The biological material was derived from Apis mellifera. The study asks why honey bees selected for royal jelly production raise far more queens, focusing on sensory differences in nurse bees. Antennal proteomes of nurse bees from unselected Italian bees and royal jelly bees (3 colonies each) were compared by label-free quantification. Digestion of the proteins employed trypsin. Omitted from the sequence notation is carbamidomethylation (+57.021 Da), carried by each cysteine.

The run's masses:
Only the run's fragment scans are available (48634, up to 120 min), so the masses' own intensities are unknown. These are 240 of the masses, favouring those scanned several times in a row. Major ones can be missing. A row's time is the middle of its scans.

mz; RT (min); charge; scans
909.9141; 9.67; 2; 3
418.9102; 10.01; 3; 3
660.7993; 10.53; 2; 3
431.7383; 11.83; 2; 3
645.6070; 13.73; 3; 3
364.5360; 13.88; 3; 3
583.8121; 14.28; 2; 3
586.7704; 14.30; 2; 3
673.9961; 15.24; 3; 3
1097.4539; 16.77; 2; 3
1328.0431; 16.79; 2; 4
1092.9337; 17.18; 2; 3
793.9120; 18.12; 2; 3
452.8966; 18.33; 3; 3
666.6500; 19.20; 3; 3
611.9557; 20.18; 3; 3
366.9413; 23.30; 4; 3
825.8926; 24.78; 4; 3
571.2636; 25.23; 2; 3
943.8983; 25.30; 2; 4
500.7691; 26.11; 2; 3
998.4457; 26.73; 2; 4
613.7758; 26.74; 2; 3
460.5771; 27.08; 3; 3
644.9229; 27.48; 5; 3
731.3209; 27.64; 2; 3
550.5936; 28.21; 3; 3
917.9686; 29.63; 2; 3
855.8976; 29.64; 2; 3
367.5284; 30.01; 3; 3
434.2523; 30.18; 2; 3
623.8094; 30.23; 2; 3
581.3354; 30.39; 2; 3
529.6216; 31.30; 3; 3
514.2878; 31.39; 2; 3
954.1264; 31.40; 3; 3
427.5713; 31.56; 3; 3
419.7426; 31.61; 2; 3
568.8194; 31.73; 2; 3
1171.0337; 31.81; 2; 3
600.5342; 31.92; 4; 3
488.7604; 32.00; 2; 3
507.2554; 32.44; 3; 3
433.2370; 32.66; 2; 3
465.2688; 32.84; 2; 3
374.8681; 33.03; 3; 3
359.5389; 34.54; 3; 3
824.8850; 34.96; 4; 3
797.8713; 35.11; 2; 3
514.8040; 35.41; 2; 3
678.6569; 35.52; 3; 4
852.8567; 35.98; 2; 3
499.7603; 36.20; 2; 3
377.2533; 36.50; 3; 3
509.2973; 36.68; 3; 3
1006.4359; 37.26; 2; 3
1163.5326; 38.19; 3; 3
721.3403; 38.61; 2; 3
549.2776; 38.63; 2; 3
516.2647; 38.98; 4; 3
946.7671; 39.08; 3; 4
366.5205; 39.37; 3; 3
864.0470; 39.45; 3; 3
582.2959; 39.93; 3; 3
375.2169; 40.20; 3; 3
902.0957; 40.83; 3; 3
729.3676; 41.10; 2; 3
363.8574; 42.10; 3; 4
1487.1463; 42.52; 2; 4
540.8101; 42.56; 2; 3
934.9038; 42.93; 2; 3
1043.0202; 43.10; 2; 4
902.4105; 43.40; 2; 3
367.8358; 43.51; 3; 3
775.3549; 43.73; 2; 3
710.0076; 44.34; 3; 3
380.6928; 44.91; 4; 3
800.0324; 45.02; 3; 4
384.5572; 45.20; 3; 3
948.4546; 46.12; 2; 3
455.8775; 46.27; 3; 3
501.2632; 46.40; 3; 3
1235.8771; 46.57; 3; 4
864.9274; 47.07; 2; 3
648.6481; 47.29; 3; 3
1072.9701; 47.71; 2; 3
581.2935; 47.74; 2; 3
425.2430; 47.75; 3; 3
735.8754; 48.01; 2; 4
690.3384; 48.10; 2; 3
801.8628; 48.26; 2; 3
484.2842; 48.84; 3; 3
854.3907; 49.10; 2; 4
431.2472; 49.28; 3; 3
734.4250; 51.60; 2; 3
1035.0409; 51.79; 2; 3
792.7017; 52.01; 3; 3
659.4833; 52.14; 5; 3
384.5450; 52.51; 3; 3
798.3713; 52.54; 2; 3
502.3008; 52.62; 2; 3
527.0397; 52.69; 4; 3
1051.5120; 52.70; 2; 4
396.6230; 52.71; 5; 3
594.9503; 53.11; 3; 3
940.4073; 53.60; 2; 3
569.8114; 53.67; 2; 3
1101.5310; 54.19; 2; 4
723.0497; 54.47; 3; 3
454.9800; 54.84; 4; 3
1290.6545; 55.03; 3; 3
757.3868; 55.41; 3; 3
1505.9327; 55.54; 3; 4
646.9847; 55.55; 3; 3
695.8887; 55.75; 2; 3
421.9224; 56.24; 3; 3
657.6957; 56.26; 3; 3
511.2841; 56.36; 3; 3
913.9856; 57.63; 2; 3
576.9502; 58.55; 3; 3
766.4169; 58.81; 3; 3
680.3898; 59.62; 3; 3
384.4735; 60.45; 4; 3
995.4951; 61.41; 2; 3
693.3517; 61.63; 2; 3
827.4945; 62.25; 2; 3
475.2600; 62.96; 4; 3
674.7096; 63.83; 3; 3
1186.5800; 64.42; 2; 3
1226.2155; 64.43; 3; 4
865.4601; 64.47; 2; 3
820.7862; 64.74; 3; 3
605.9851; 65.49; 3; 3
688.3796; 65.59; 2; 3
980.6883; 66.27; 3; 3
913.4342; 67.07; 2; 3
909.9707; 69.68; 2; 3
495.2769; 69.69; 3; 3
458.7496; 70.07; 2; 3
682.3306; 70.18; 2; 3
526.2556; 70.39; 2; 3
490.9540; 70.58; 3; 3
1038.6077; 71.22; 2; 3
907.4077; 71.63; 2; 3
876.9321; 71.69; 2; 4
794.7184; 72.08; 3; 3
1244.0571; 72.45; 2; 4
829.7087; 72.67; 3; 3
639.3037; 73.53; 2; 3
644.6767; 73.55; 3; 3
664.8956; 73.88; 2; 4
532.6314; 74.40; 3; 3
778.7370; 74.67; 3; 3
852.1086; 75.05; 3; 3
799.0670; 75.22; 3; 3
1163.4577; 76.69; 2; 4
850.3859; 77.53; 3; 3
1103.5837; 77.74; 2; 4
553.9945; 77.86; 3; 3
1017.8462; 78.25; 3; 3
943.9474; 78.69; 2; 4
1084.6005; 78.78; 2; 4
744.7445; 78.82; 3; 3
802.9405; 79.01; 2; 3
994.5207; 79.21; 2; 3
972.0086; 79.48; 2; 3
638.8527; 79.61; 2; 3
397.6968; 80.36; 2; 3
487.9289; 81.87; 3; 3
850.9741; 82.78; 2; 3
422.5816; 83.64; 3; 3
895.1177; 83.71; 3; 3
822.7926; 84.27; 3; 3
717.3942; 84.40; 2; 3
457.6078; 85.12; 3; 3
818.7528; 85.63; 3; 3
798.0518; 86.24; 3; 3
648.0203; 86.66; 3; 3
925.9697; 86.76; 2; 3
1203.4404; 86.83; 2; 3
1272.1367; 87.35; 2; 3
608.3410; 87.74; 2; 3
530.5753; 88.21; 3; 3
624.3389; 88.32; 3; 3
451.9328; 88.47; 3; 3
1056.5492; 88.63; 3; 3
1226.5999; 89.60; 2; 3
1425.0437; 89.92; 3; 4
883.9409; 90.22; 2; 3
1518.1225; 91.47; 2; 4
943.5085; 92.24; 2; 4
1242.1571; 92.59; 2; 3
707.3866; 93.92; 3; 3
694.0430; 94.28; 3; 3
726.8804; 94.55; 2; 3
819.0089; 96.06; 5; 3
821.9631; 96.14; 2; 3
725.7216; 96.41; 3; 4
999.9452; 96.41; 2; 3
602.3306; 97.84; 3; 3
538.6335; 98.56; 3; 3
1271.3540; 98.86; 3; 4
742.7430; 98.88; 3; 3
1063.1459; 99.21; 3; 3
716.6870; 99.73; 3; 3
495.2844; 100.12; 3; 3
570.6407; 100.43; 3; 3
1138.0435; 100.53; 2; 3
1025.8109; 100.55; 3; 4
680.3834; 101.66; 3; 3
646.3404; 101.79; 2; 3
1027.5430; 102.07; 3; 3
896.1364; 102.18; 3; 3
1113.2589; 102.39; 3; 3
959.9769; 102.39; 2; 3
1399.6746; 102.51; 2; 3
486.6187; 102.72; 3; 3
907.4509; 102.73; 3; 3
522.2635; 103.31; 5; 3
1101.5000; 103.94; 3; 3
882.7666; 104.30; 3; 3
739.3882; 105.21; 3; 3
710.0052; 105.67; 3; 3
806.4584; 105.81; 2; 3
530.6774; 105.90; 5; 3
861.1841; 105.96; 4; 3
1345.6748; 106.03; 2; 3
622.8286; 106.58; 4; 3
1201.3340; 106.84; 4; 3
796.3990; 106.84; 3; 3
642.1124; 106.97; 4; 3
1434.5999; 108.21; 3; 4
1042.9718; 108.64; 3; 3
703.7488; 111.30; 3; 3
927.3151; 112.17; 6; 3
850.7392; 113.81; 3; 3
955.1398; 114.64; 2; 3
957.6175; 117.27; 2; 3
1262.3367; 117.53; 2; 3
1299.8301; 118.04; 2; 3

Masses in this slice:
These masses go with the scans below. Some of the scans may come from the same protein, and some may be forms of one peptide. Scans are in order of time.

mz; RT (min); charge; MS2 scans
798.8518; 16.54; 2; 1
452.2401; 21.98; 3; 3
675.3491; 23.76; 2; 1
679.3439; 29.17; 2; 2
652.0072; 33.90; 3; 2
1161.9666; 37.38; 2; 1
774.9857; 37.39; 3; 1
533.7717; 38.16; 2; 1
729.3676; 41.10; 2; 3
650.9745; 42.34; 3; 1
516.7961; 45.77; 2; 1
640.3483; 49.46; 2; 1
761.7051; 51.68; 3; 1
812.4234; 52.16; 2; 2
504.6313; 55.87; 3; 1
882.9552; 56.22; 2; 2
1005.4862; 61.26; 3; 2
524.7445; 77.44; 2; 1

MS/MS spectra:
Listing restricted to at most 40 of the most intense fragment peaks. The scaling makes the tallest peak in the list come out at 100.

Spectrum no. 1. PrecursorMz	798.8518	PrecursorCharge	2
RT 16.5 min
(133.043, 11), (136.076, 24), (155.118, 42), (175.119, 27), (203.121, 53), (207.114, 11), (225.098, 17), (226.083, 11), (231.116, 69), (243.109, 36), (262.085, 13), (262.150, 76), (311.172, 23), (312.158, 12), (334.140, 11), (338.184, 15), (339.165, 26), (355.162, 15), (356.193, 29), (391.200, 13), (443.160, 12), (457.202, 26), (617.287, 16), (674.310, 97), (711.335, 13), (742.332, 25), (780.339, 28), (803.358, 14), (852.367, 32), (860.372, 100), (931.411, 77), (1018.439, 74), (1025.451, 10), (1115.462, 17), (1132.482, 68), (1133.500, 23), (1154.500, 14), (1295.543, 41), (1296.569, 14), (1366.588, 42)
Peptide call: VMAYNSAGEGPESER 99%
From: Succinate--CoA ligase [GDP-forming] subunit beta, mitochondrial (LOC725169, A0A7M7L8V2)
Marked peaks: 136.08 immonium Y | 175.12 y1 | 203.12 a2 | 231.12 b2 | 457.20 y9-H2O^2 | 617.29 y5 | 674.31 y6 | 803.36 y7 | 860.37 y8 | 931.41 y9 | 1018.44 y10 | 1115.46 y11-NH3 | 1132.48 y11 | 1295.54 y12 | 1366.59 y13

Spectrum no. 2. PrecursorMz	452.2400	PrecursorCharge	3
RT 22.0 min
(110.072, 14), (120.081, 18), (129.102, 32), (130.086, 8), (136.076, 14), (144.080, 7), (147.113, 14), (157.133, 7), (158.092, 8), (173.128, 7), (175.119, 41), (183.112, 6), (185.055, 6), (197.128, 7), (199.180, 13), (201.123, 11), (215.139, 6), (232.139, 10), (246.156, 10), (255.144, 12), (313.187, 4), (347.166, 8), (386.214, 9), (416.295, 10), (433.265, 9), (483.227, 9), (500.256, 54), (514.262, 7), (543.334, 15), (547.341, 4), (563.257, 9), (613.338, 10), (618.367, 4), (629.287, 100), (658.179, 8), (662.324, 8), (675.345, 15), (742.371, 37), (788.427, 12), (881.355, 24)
Peptide call: IRDEDLINNPR 99%
From: Succinate--CoA ligase [GDP-forming] subunit beta, mitochondrial (LOC725169, A0A7M7L8V2)
Marked peaks: 158.09 y1-NH3 | 175.12 y1 | 255.14 y2-NH3 | 386.21 y3 | 483.23 y4-NH3 | 500.26 y4 | 514.26 b4 | 613.34 y5 | 629.29 b5 | 742.37 b6

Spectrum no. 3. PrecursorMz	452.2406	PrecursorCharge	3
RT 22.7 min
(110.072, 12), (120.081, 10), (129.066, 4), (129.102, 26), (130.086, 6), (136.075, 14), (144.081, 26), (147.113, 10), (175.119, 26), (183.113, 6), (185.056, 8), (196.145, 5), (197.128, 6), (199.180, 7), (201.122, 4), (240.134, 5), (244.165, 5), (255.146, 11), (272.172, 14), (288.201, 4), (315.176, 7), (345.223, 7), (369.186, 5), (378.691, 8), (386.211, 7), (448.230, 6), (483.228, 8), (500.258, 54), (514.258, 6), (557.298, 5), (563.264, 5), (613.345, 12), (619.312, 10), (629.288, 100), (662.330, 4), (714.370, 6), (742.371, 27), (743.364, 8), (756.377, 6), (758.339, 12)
Same precursor as scan 2. Recurring here: scan 2's b4, b5, b6, y1, y3, y4 and y5.
Peptide call: IRDEDLINNPR 99%
From: Succinate--CoA ligase [GDP-forming] subunit beta, mitochondrial (LOC725169, A0A7M7L8V2)
Marked peaks: 175.12 y1 | 255.15 y2-NH3 | 272.17 y2 | 369.19 y3-NH3 | 386.21 y3 | 483.23 y4-NH3 | 500.26 y4 | 514.26 b4 | 613.35 y5 | 629.29 b5 | 742.37 b6

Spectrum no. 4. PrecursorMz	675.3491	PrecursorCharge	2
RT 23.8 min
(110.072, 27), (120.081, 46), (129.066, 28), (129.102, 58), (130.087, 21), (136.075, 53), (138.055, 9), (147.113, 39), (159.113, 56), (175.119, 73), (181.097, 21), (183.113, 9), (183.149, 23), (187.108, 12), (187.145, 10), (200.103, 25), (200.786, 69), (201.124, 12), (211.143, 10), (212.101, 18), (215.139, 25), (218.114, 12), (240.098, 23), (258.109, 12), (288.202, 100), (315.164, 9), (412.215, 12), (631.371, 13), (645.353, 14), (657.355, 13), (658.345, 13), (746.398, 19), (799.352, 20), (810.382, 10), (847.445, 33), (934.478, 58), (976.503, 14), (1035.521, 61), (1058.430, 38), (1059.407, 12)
Peptide call: SVQTSTTLEDIR 99%
From: oligopeptidase A (412154, A0A7M7TFB1)
Marked peaks: 159.11 a2 | 175.12 y1 | 187.11 b2 | 288.20 y2 | 315.16 b3 | 645.35 y5 | 746.40 y6 | 847.45 y7 | 934.48 y8 | 1035.52 y9

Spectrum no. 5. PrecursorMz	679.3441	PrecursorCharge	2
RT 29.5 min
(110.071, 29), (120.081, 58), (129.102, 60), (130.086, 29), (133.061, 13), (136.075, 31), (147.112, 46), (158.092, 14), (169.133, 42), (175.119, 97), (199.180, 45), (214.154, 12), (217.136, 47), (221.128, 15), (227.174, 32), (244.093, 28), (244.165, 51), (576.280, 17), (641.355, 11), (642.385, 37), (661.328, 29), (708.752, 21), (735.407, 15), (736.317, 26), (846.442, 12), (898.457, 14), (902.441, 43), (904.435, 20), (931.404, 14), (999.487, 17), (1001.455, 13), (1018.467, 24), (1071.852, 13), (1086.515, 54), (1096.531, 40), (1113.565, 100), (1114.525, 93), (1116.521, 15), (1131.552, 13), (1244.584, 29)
Peptide call: ITVLDNDDLDPK 45% or IMACNSHIRQK 15%
The evidence is split between these peptides.
From: Cadherin-89D isoform X1 (LOC413210, A0A7M7GKE4), if the peptide is right
Marked peaks, assuming the first: 129.10 y1-H2O | 130.09 y1-NH3 | 147.11 y1 | 244.17 y2 | 931.40 y8 | 999.49 b9 | 1096.53 b10-H2O | 1114.53 b10 | 1244.58 y11

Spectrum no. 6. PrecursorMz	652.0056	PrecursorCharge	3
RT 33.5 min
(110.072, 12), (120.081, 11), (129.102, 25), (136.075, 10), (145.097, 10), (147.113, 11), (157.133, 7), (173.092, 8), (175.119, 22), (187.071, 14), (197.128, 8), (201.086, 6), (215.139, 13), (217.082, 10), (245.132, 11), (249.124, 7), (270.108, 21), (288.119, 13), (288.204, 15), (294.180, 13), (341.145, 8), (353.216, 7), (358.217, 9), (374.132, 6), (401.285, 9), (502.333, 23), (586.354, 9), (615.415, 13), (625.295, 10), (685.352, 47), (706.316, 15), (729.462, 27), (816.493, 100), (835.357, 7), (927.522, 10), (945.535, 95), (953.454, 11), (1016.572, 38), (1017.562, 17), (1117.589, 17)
Peptide call: not identified

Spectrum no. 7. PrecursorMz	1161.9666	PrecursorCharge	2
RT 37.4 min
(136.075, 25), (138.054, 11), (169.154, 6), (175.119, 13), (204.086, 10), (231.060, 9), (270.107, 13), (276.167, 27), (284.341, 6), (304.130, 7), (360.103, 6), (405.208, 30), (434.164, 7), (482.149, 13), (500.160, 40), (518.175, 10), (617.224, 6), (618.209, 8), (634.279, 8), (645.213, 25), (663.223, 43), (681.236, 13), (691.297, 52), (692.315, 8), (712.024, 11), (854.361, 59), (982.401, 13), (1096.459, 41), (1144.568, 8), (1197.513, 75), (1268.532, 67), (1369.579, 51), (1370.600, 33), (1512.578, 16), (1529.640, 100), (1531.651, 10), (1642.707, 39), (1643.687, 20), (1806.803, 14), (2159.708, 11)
Peptide call: DDEGTYICTATNQYGNDETR 90%
From: Succinate--CoA ligase [GDP-forming] subunit beta, mitochondrial (LOC725169, A0A7M7L8V2)
Marked peaks: 136.08 immonium Y | 175.12 y1 | 231.06 b2 | 276.17 y2 | 360.10 b3 | 405.21 y3 | 500.16 b5-H2O | 518.18 b5 | 634.28 y5 | 663.22 b6-H2O | 681.24 b6 | 691.30 y6 | 854.36 y7 | 1096.46 y9 | 1197.51 y10 | 1268.53 y11 | 1369.58 y12 | 1512.58 y13-NH3 | 1529.64 y13 | 1642.71 y14

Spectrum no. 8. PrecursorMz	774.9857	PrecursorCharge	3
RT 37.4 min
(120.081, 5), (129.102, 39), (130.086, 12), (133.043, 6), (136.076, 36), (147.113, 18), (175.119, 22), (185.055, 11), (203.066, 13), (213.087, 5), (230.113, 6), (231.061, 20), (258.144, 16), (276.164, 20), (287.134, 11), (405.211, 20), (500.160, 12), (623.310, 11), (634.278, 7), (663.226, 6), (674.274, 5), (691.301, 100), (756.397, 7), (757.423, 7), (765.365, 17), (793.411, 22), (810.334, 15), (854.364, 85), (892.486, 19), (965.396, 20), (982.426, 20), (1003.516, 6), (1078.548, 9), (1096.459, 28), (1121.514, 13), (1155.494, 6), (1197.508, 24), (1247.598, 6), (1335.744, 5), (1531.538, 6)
Same neutral mass as scan 7, in a different charge state and at about the same time. Recurring here: scan 7's y1, y2, y3, y5, y6, y7, y9 and y10.
Peptide call: DDEGTYICTATNQYGNDETR 99%
From: Succinate--CoA ligase [GDP-forming] subunit beta, mitochondrial (LOC725169, A0A7M7L8V2)
Marked peaks: 133.04 immonium C(cam) | 136.08 immonium Y | 175.12 y1 | 203.07 a2 | 231.06 b2 | 276.16 y2 | 287.13 int(ATN) | 405.21 y3 | 500.16 b5-H2O | 634.28 y5 | 663.23 b6-H2O | 674.27 y6-NH3 | 691.30 y6 | 854.36 y7 | 965.40 y8-NH3 | 982.43 y8 | 1096.46 y9 | 1197.51 y10

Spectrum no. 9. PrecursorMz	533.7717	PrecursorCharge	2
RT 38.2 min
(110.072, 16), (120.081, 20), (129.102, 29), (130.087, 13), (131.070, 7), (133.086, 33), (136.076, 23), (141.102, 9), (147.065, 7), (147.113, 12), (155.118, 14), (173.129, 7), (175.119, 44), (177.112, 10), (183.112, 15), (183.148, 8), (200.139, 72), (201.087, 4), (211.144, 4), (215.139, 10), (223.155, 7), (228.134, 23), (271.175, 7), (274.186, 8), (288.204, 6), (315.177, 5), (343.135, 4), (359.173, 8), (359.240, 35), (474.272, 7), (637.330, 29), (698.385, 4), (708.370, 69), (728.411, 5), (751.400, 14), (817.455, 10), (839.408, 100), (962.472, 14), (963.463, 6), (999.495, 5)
Peptide call: NLMAYDLAR 98%
From: acetyl-CoA C-acyltransferase (551775, A0A7M7RCD8)
Marked peaks: 136.08 immonium Y | 175.12 y1 | 200.14 a2 | 228.13 b2 | 359.17 b3 | 359.24 y3 | 474.27 y4 | 637.33 y5 | 708.37 y6 | 839.41 y7

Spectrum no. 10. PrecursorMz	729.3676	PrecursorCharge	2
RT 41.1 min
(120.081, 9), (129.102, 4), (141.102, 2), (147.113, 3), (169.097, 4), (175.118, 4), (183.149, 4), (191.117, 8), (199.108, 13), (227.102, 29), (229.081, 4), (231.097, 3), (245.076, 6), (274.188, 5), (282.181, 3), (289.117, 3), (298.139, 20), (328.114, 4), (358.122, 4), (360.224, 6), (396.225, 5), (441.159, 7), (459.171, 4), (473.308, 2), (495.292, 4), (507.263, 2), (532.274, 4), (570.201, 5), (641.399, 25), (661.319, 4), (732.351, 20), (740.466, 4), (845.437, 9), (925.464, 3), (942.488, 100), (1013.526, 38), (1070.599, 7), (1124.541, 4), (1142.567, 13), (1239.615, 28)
Peptide call: AFPEAPIAEEEVR 99%
From: Succinate--CoA ligase [GDP-forming] subunit beta, mitochondrial (LOC725169, A0A7M7L8V2)
Marked peaks: 120.08 immonium F | 141.10 int(AP-CO) | 169.10 int(AP) | 175.12 y1 | 191.12 a2 | 199.11 int(PE-CO) | 227.10 int(PE) | 274.19 y2 | 282.18 int(API) | 298.14 int(PEA) | 459.17 int(AEEE) | 507.26 y9^2 | 532.27 y4 | 661.32 y5 | 732.35 y6 | 845.44 y7 | 925.46 y8-NH3 | 942.49 y8 | 1013.53 y9 | 1124.54 y10-H2O | 1142.57 y10 | 1239.62 y11

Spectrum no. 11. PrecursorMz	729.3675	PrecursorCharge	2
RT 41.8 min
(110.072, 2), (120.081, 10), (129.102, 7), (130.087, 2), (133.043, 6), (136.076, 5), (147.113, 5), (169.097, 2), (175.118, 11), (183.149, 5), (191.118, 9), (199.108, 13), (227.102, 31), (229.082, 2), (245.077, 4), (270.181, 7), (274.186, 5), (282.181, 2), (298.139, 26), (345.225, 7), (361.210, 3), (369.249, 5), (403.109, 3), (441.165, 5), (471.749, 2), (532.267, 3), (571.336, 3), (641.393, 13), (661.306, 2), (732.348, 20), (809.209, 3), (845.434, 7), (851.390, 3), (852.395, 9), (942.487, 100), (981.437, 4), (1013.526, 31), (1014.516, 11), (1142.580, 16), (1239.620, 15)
Same precursor as scan 10. Shared peaks include that scan's y4, y5, y6, y7, y8, y9, y10 and y11.
Peptide call: AFPEAPIAEEEVR 99%
From: Succinate--CoA ligase [GDP-forming] subunit beta, mitochondrial (LOC725169, A0A7M7L8V2)
Marked peaks: 120.08 immonium F | 169.10 int(AP) | 175.12 y1 | 191.12 a2 | 199.11 int(PE-CO) | 227.10 int(PE) | 274.19 y2 | 282.18 int(API) | 298.14 int(PEA) | 471.75 y8^2 | 532.27 y4 | 661.31 y5 | 732.35 y6 | 845.43 y7 | 942.49 y8 | 1013.53 y9 | 1142.58 y10 | 1239.62 y11

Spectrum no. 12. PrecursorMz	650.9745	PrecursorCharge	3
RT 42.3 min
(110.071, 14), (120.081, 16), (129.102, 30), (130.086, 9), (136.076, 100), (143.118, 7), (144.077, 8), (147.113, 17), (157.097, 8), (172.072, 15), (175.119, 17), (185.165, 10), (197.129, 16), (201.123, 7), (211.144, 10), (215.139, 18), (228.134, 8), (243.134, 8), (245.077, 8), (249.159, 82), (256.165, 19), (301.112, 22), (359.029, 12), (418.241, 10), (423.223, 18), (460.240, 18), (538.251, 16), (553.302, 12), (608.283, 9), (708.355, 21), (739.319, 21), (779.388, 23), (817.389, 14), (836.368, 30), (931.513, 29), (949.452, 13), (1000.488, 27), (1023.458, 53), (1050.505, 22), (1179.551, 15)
Peptide call: NGEILNMETLSSEDKDR 99%
From: Succinate--CoA ligase [GDP-forming] subunit beta, mitochondrial (LOC725169, A0A7M7L8V2)
Marked peaks: 144.08 a2 | 172.07 b2 | 175.12 y1 | 301.11 b3 | 418.24 y3 | 817.39 y14-NH3^2 | 836.37 y7 | 949.45 y8 | 1050.51 y9 | 1179.55 y10

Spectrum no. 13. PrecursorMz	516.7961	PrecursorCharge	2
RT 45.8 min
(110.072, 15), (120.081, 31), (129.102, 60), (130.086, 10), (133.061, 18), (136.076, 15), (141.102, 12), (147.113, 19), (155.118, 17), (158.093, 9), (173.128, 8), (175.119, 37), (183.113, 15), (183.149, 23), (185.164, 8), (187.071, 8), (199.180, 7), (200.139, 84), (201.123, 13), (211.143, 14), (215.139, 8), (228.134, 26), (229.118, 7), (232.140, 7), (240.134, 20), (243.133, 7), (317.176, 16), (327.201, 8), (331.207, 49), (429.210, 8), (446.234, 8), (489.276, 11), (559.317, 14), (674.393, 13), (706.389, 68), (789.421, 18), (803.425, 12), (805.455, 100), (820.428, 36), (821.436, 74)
Peptide call: NIVFIDGVR 99%
From: acetyl-CoA C-acyltransferase (551775, A0A7M7RCD8)
Marked peaks: 120.08 immonium F | 158.09 y1-NH3 | 175.12 y1 | 200.14 a2 | 201.12 int(ID-CO) | 228.13 b2 | 229.12 int(ID) | 327.20 b3 | 331.21 y3 | 429.21 y4-NH3 | 446.23 y4 | 559.32 y5 | 706.39 y6 | 805.46 y7

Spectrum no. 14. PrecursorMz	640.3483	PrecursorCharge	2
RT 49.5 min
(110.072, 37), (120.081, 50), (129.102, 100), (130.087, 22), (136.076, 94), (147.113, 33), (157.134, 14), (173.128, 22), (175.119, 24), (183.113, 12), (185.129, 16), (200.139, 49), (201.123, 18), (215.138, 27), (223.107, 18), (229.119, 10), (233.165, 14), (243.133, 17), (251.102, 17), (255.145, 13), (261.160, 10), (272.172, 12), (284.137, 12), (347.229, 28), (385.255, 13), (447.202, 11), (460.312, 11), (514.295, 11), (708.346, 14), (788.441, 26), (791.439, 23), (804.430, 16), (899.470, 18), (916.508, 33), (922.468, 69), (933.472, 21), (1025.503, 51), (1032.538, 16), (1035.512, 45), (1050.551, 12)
Peptide call: YSIQDNVLSIK 99%
From: Succinate--CoA ligase [GDP-forming] subunit beta, mitochondrial (LOC725169, A0A7M7L8V2)
Marked peaks: 129.10 y1-H2O | 130.09 y1-NH3 | 136.08 immonium Y | 147.11 y1 | 223.11 a2 | 251.10 b2 | 347.23 y3 | 460.31 y4 | 916.51 y8 | 933.47 b8

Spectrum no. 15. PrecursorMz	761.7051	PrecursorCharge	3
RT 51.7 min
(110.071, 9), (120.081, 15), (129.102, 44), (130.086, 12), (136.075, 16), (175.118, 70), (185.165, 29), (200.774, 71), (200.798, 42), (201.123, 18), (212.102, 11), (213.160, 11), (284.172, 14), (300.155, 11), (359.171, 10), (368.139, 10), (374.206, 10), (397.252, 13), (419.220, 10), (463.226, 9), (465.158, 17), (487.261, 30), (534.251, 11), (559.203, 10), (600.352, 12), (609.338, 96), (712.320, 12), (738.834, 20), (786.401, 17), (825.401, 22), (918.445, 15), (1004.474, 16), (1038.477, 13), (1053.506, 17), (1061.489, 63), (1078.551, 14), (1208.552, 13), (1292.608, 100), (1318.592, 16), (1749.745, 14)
Peptide call: unidentified

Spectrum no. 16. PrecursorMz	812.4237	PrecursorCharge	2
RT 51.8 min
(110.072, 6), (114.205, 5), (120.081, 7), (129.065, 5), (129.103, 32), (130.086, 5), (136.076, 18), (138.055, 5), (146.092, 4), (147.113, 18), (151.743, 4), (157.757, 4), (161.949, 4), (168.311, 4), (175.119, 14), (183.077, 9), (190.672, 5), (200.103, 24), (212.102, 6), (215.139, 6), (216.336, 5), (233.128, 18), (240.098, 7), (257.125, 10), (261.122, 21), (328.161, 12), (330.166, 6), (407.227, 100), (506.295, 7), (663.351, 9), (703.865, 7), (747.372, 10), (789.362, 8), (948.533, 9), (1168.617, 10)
Peptide call: AQQQGYLTDIVPYK 99%
From: acetyl-CoA C-acyltransferase (551775, A0A7M7RCD8)
Marked peaks: 129.10 y1-H2O | 130.09 y1-NH3 | 136.08 immonium Y | 147.11 y1 | 183.08 b2-NH3 | 200.10 b2 | 215.14 int(LT) | 233.13 int(PY-CO) | 257.13 int(QQ) | 261.12 int(PY) | 328.16 b3 | 330.17 int(LTD) | 407.23 y3 | 506.30 y4 | 703.87 y12-H2O^2 | 948.53 y8 | 1168.62 y10

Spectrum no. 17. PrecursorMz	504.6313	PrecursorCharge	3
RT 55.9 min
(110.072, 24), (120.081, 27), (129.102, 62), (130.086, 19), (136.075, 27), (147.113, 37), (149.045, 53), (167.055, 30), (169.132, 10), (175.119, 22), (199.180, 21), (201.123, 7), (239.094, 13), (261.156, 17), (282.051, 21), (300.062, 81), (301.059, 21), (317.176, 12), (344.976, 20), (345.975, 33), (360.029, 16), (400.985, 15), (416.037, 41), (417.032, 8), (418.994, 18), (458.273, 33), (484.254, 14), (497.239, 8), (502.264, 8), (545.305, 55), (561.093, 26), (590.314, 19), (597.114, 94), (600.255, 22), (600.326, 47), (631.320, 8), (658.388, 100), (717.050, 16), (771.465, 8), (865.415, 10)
Peptide call: ILETGNLIISPVSR 90%
From: Succinate--CoA ligase [GDP-forming] subunit beta, mitochondrial (LOC725169, A0A7M7L8V2)
Marked peaks: 175.12 y1 | 199.18 a2 | 458.27 y4 | 545.31 y5 | 658.39 y6 | 771.47 y7

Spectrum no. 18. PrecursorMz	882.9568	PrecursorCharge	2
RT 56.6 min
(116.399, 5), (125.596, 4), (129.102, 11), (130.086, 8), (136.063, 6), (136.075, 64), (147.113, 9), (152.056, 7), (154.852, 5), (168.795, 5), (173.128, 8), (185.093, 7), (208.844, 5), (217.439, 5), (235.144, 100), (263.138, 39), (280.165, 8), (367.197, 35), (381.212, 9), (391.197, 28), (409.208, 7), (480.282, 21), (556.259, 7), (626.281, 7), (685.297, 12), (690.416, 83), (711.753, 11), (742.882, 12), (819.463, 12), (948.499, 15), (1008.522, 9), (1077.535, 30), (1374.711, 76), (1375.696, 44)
Peptide call: YVQPSLEEEPLIGYK 99%
From: Succinate--CoA ligase [GDP-forming] subunit beta, mitochondrial (LOC725169, A0A7M7L8V2)
Marked peaks: 129.10 y1-H2O | 130.09 y1-NH3 | 136.08 immonium Y | 147.11 y1 | 185.09 int(PS) | 235.14 a2 | 263.14 b2 | 367.20 y3 | 391.20 b3 | 480.28 y4 | 556.26 int(PSLEE) | 690.42 y6 | 742.88 y13-H2O^2 | 819.46 y7 | 948.50 y8 | 1077.54 y9 | 1374.71 y12

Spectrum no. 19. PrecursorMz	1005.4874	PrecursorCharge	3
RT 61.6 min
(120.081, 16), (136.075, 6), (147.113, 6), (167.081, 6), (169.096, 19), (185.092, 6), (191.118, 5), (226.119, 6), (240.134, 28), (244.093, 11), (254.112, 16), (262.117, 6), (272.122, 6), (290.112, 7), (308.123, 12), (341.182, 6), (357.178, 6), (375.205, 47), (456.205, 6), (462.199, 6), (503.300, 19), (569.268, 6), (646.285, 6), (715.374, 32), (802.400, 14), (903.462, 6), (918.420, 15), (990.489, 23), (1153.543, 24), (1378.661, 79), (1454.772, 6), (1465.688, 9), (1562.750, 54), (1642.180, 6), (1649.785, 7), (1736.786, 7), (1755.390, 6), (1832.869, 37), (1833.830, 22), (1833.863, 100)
Peptide call: VSAFNELGYSLPSSPSPQYSTSPDKPMK 99%
From: Succinate--CoA ligase [GDP-forming] subunit beta, mitochondrial (LOC725169, A0A7M7L8V2)
Marked peaks: 120.08 immonium F | 136.08 immonium Y | 147.11 y1 | 167.08 int(PS-H2O) | 169.10 b2-H2O | 185.09 int(PS) | 226.12 int(PQ) | 240.13 b3-H2O | 244.09 int(NE) | 254.11 int(PSS-H2O) | 262.12 int(FN) | 272.12 int(PSS) | 290.11 int(GYS-H2O) | 308.12 int(GYS) | 341.18 int(PDK) | 357.18 int(NEL) | 375.21 y3 | 456.21 int(PSSPS) | 462.20 int(AFNE) | 503.30 y4 | 715.37 y6 | 802.40 y7 | 903.46 y8 | 990.49 y9 | 1153.54 y10 | 1378.66 y12 | 1465.69 y13 | 1562.75 y14 | 1649.79 y15 | 1736.79 y16 | 1833.86 y17

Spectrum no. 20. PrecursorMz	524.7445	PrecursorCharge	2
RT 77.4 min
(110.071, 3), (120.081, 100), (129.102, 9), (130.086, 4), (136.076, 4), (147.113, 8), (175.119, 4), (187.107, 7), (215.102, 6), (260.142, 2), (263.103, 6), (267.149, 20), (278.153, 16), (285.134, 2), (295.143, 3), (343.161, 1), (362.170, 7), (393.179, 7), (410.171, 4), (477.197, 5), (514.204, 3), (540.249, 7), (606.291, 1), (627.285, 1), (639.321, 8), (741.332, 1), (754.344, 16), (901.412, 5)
Peptide call: FFDVFDMK 99%
From: oligopeptidase A (412154, A0A7M7TFB1)
Marked peaks: 120.08 immonium F | 129.10 y1-H2O | 130.09 y1-NH3 | 147.11 y1 | 187.11 int(DV-CO) | 215.10 int(DV) | 260.14 y2-H2O | 263.10 int(FD) | 267.15 a2 | 278.15 y2 | 295.14 b2 | 362.17 int(FDV) | 393.18 y3 | 410.17 b3 | 477.20 int(DVFD) | 540.25 y4 | 639.32 y5 | 754.34 y6 | 901.41 y7

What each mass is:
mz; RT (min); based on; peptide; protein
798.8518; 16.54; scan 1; VMAYNSAGEGPESER; Succinate--CoA ligase [GDP-forming] subunit beta, mitochondrial (A0A7M7L8V2)
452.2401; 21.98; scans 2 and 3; IRDEDLINNPR; Succinate--CoA ligase [GDP-forming] subunit beta, mitochondrial (A0A7M7L8V2)
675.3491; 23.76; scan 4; SVQTSTTLEDIR; oligopeptidase A (A0A7M7TFB1)
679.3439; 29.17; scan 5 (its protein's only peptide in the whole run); ITVLDNDDLDPK (only a guess); Cadherin-89D isoform X1 (A0A7M7GKE4), if the peptide is right (rests on one peptide)
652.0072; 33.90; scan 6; no label; -
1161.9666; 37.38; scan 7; DDEGTYICTATNQYGNDETR; Succinate--CoA ligase [GDP-forming] subunit beta, mitochondrial (A0A7M7L8V2)
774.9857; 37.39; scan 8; DDEGTYICTATNQYGNDETR; Succinate--CoA ligase [GDP-forming] subunit beta, mitochondrial (A0A7M7L8V2)
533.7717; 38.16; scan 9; NLMAYDLAR; acetyl-CoA C-acyltransferase (A0A7M7RCD8)
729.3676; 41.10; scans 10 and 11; AFPEAPIAEEEVR; Succinate--CoA ligase [GDP-forming] subunit beta, mitochondrial (A0A7M7L8V2)
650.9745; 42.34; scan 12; NGEILNMETLSSEDKDR; Succinate--CoA ligase [GDP-forming] subunit beta, mitochondrial (A0A7M7L8V2)
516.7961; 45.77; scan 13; NIVFIDGVR; acetyl-CoA C-acyltransferase (A0A7M7RCD8)
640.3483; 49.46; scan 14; YSIQDNVLSIK; Succinate--CoA ligase [GDP-forming] subunit beta, mitochondrial (A0A7M7L8V2)
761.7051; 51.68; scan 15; no label; -
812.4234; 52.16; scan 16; AQQQGYLTDIVPYK; acetyl-CoA C-acyltransferase (A0A7M7RCD8)
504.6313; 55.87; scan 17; ILETGNLIISPVSR; Succinate--CoA ligase [GDP-forming] subunit beta, mitochondrial (A0A7M7L8V2)
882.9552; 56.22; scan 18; YVQPSLEEEPLIGYK; Succinate--CoA ligase [GDP-forming] subunit beta, mitochondrial (A0A7M7L8V2)
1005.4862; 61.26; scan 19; VSAFNELGYSLPSSPSPQYSTSPDKPMK; Succinate--CoA ligase [GDP-forming] subunit beta, mitochondrial (A0A7M7L8V2)
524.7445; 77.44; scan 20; FFDVFDMK; oligopeptidase A (A0A7M7TFB1)

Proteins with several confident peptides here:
- Scans 1, 2, 3, 7, 8, 10, 11, 12, 14, 17, 18 and 19: 9 peptides of Succinate--CoA ligase [GDP-forming] subunit beta, mitochondrial (LOC725169, A0A7M7L8V2). These scans cover residues 409-421, 528-555, 640-673, 725-735, 861-888, 1069-1083 and 1116-1130 of its 1641 residues.
- Scans 4 and 20: 2 peptides of oligopeptidase A (412154, A0A7M7TFB1). These scans cover residues 301-312 and 442-449 of its 755 residues.
- Scans 9, 13 and 16: 3 peptides of acetyl-CoA C-acyltransferase (551775, A0A7M7RCD8). These scans cover residues 41-49, 61-69 and 243-256 of its 466 residues.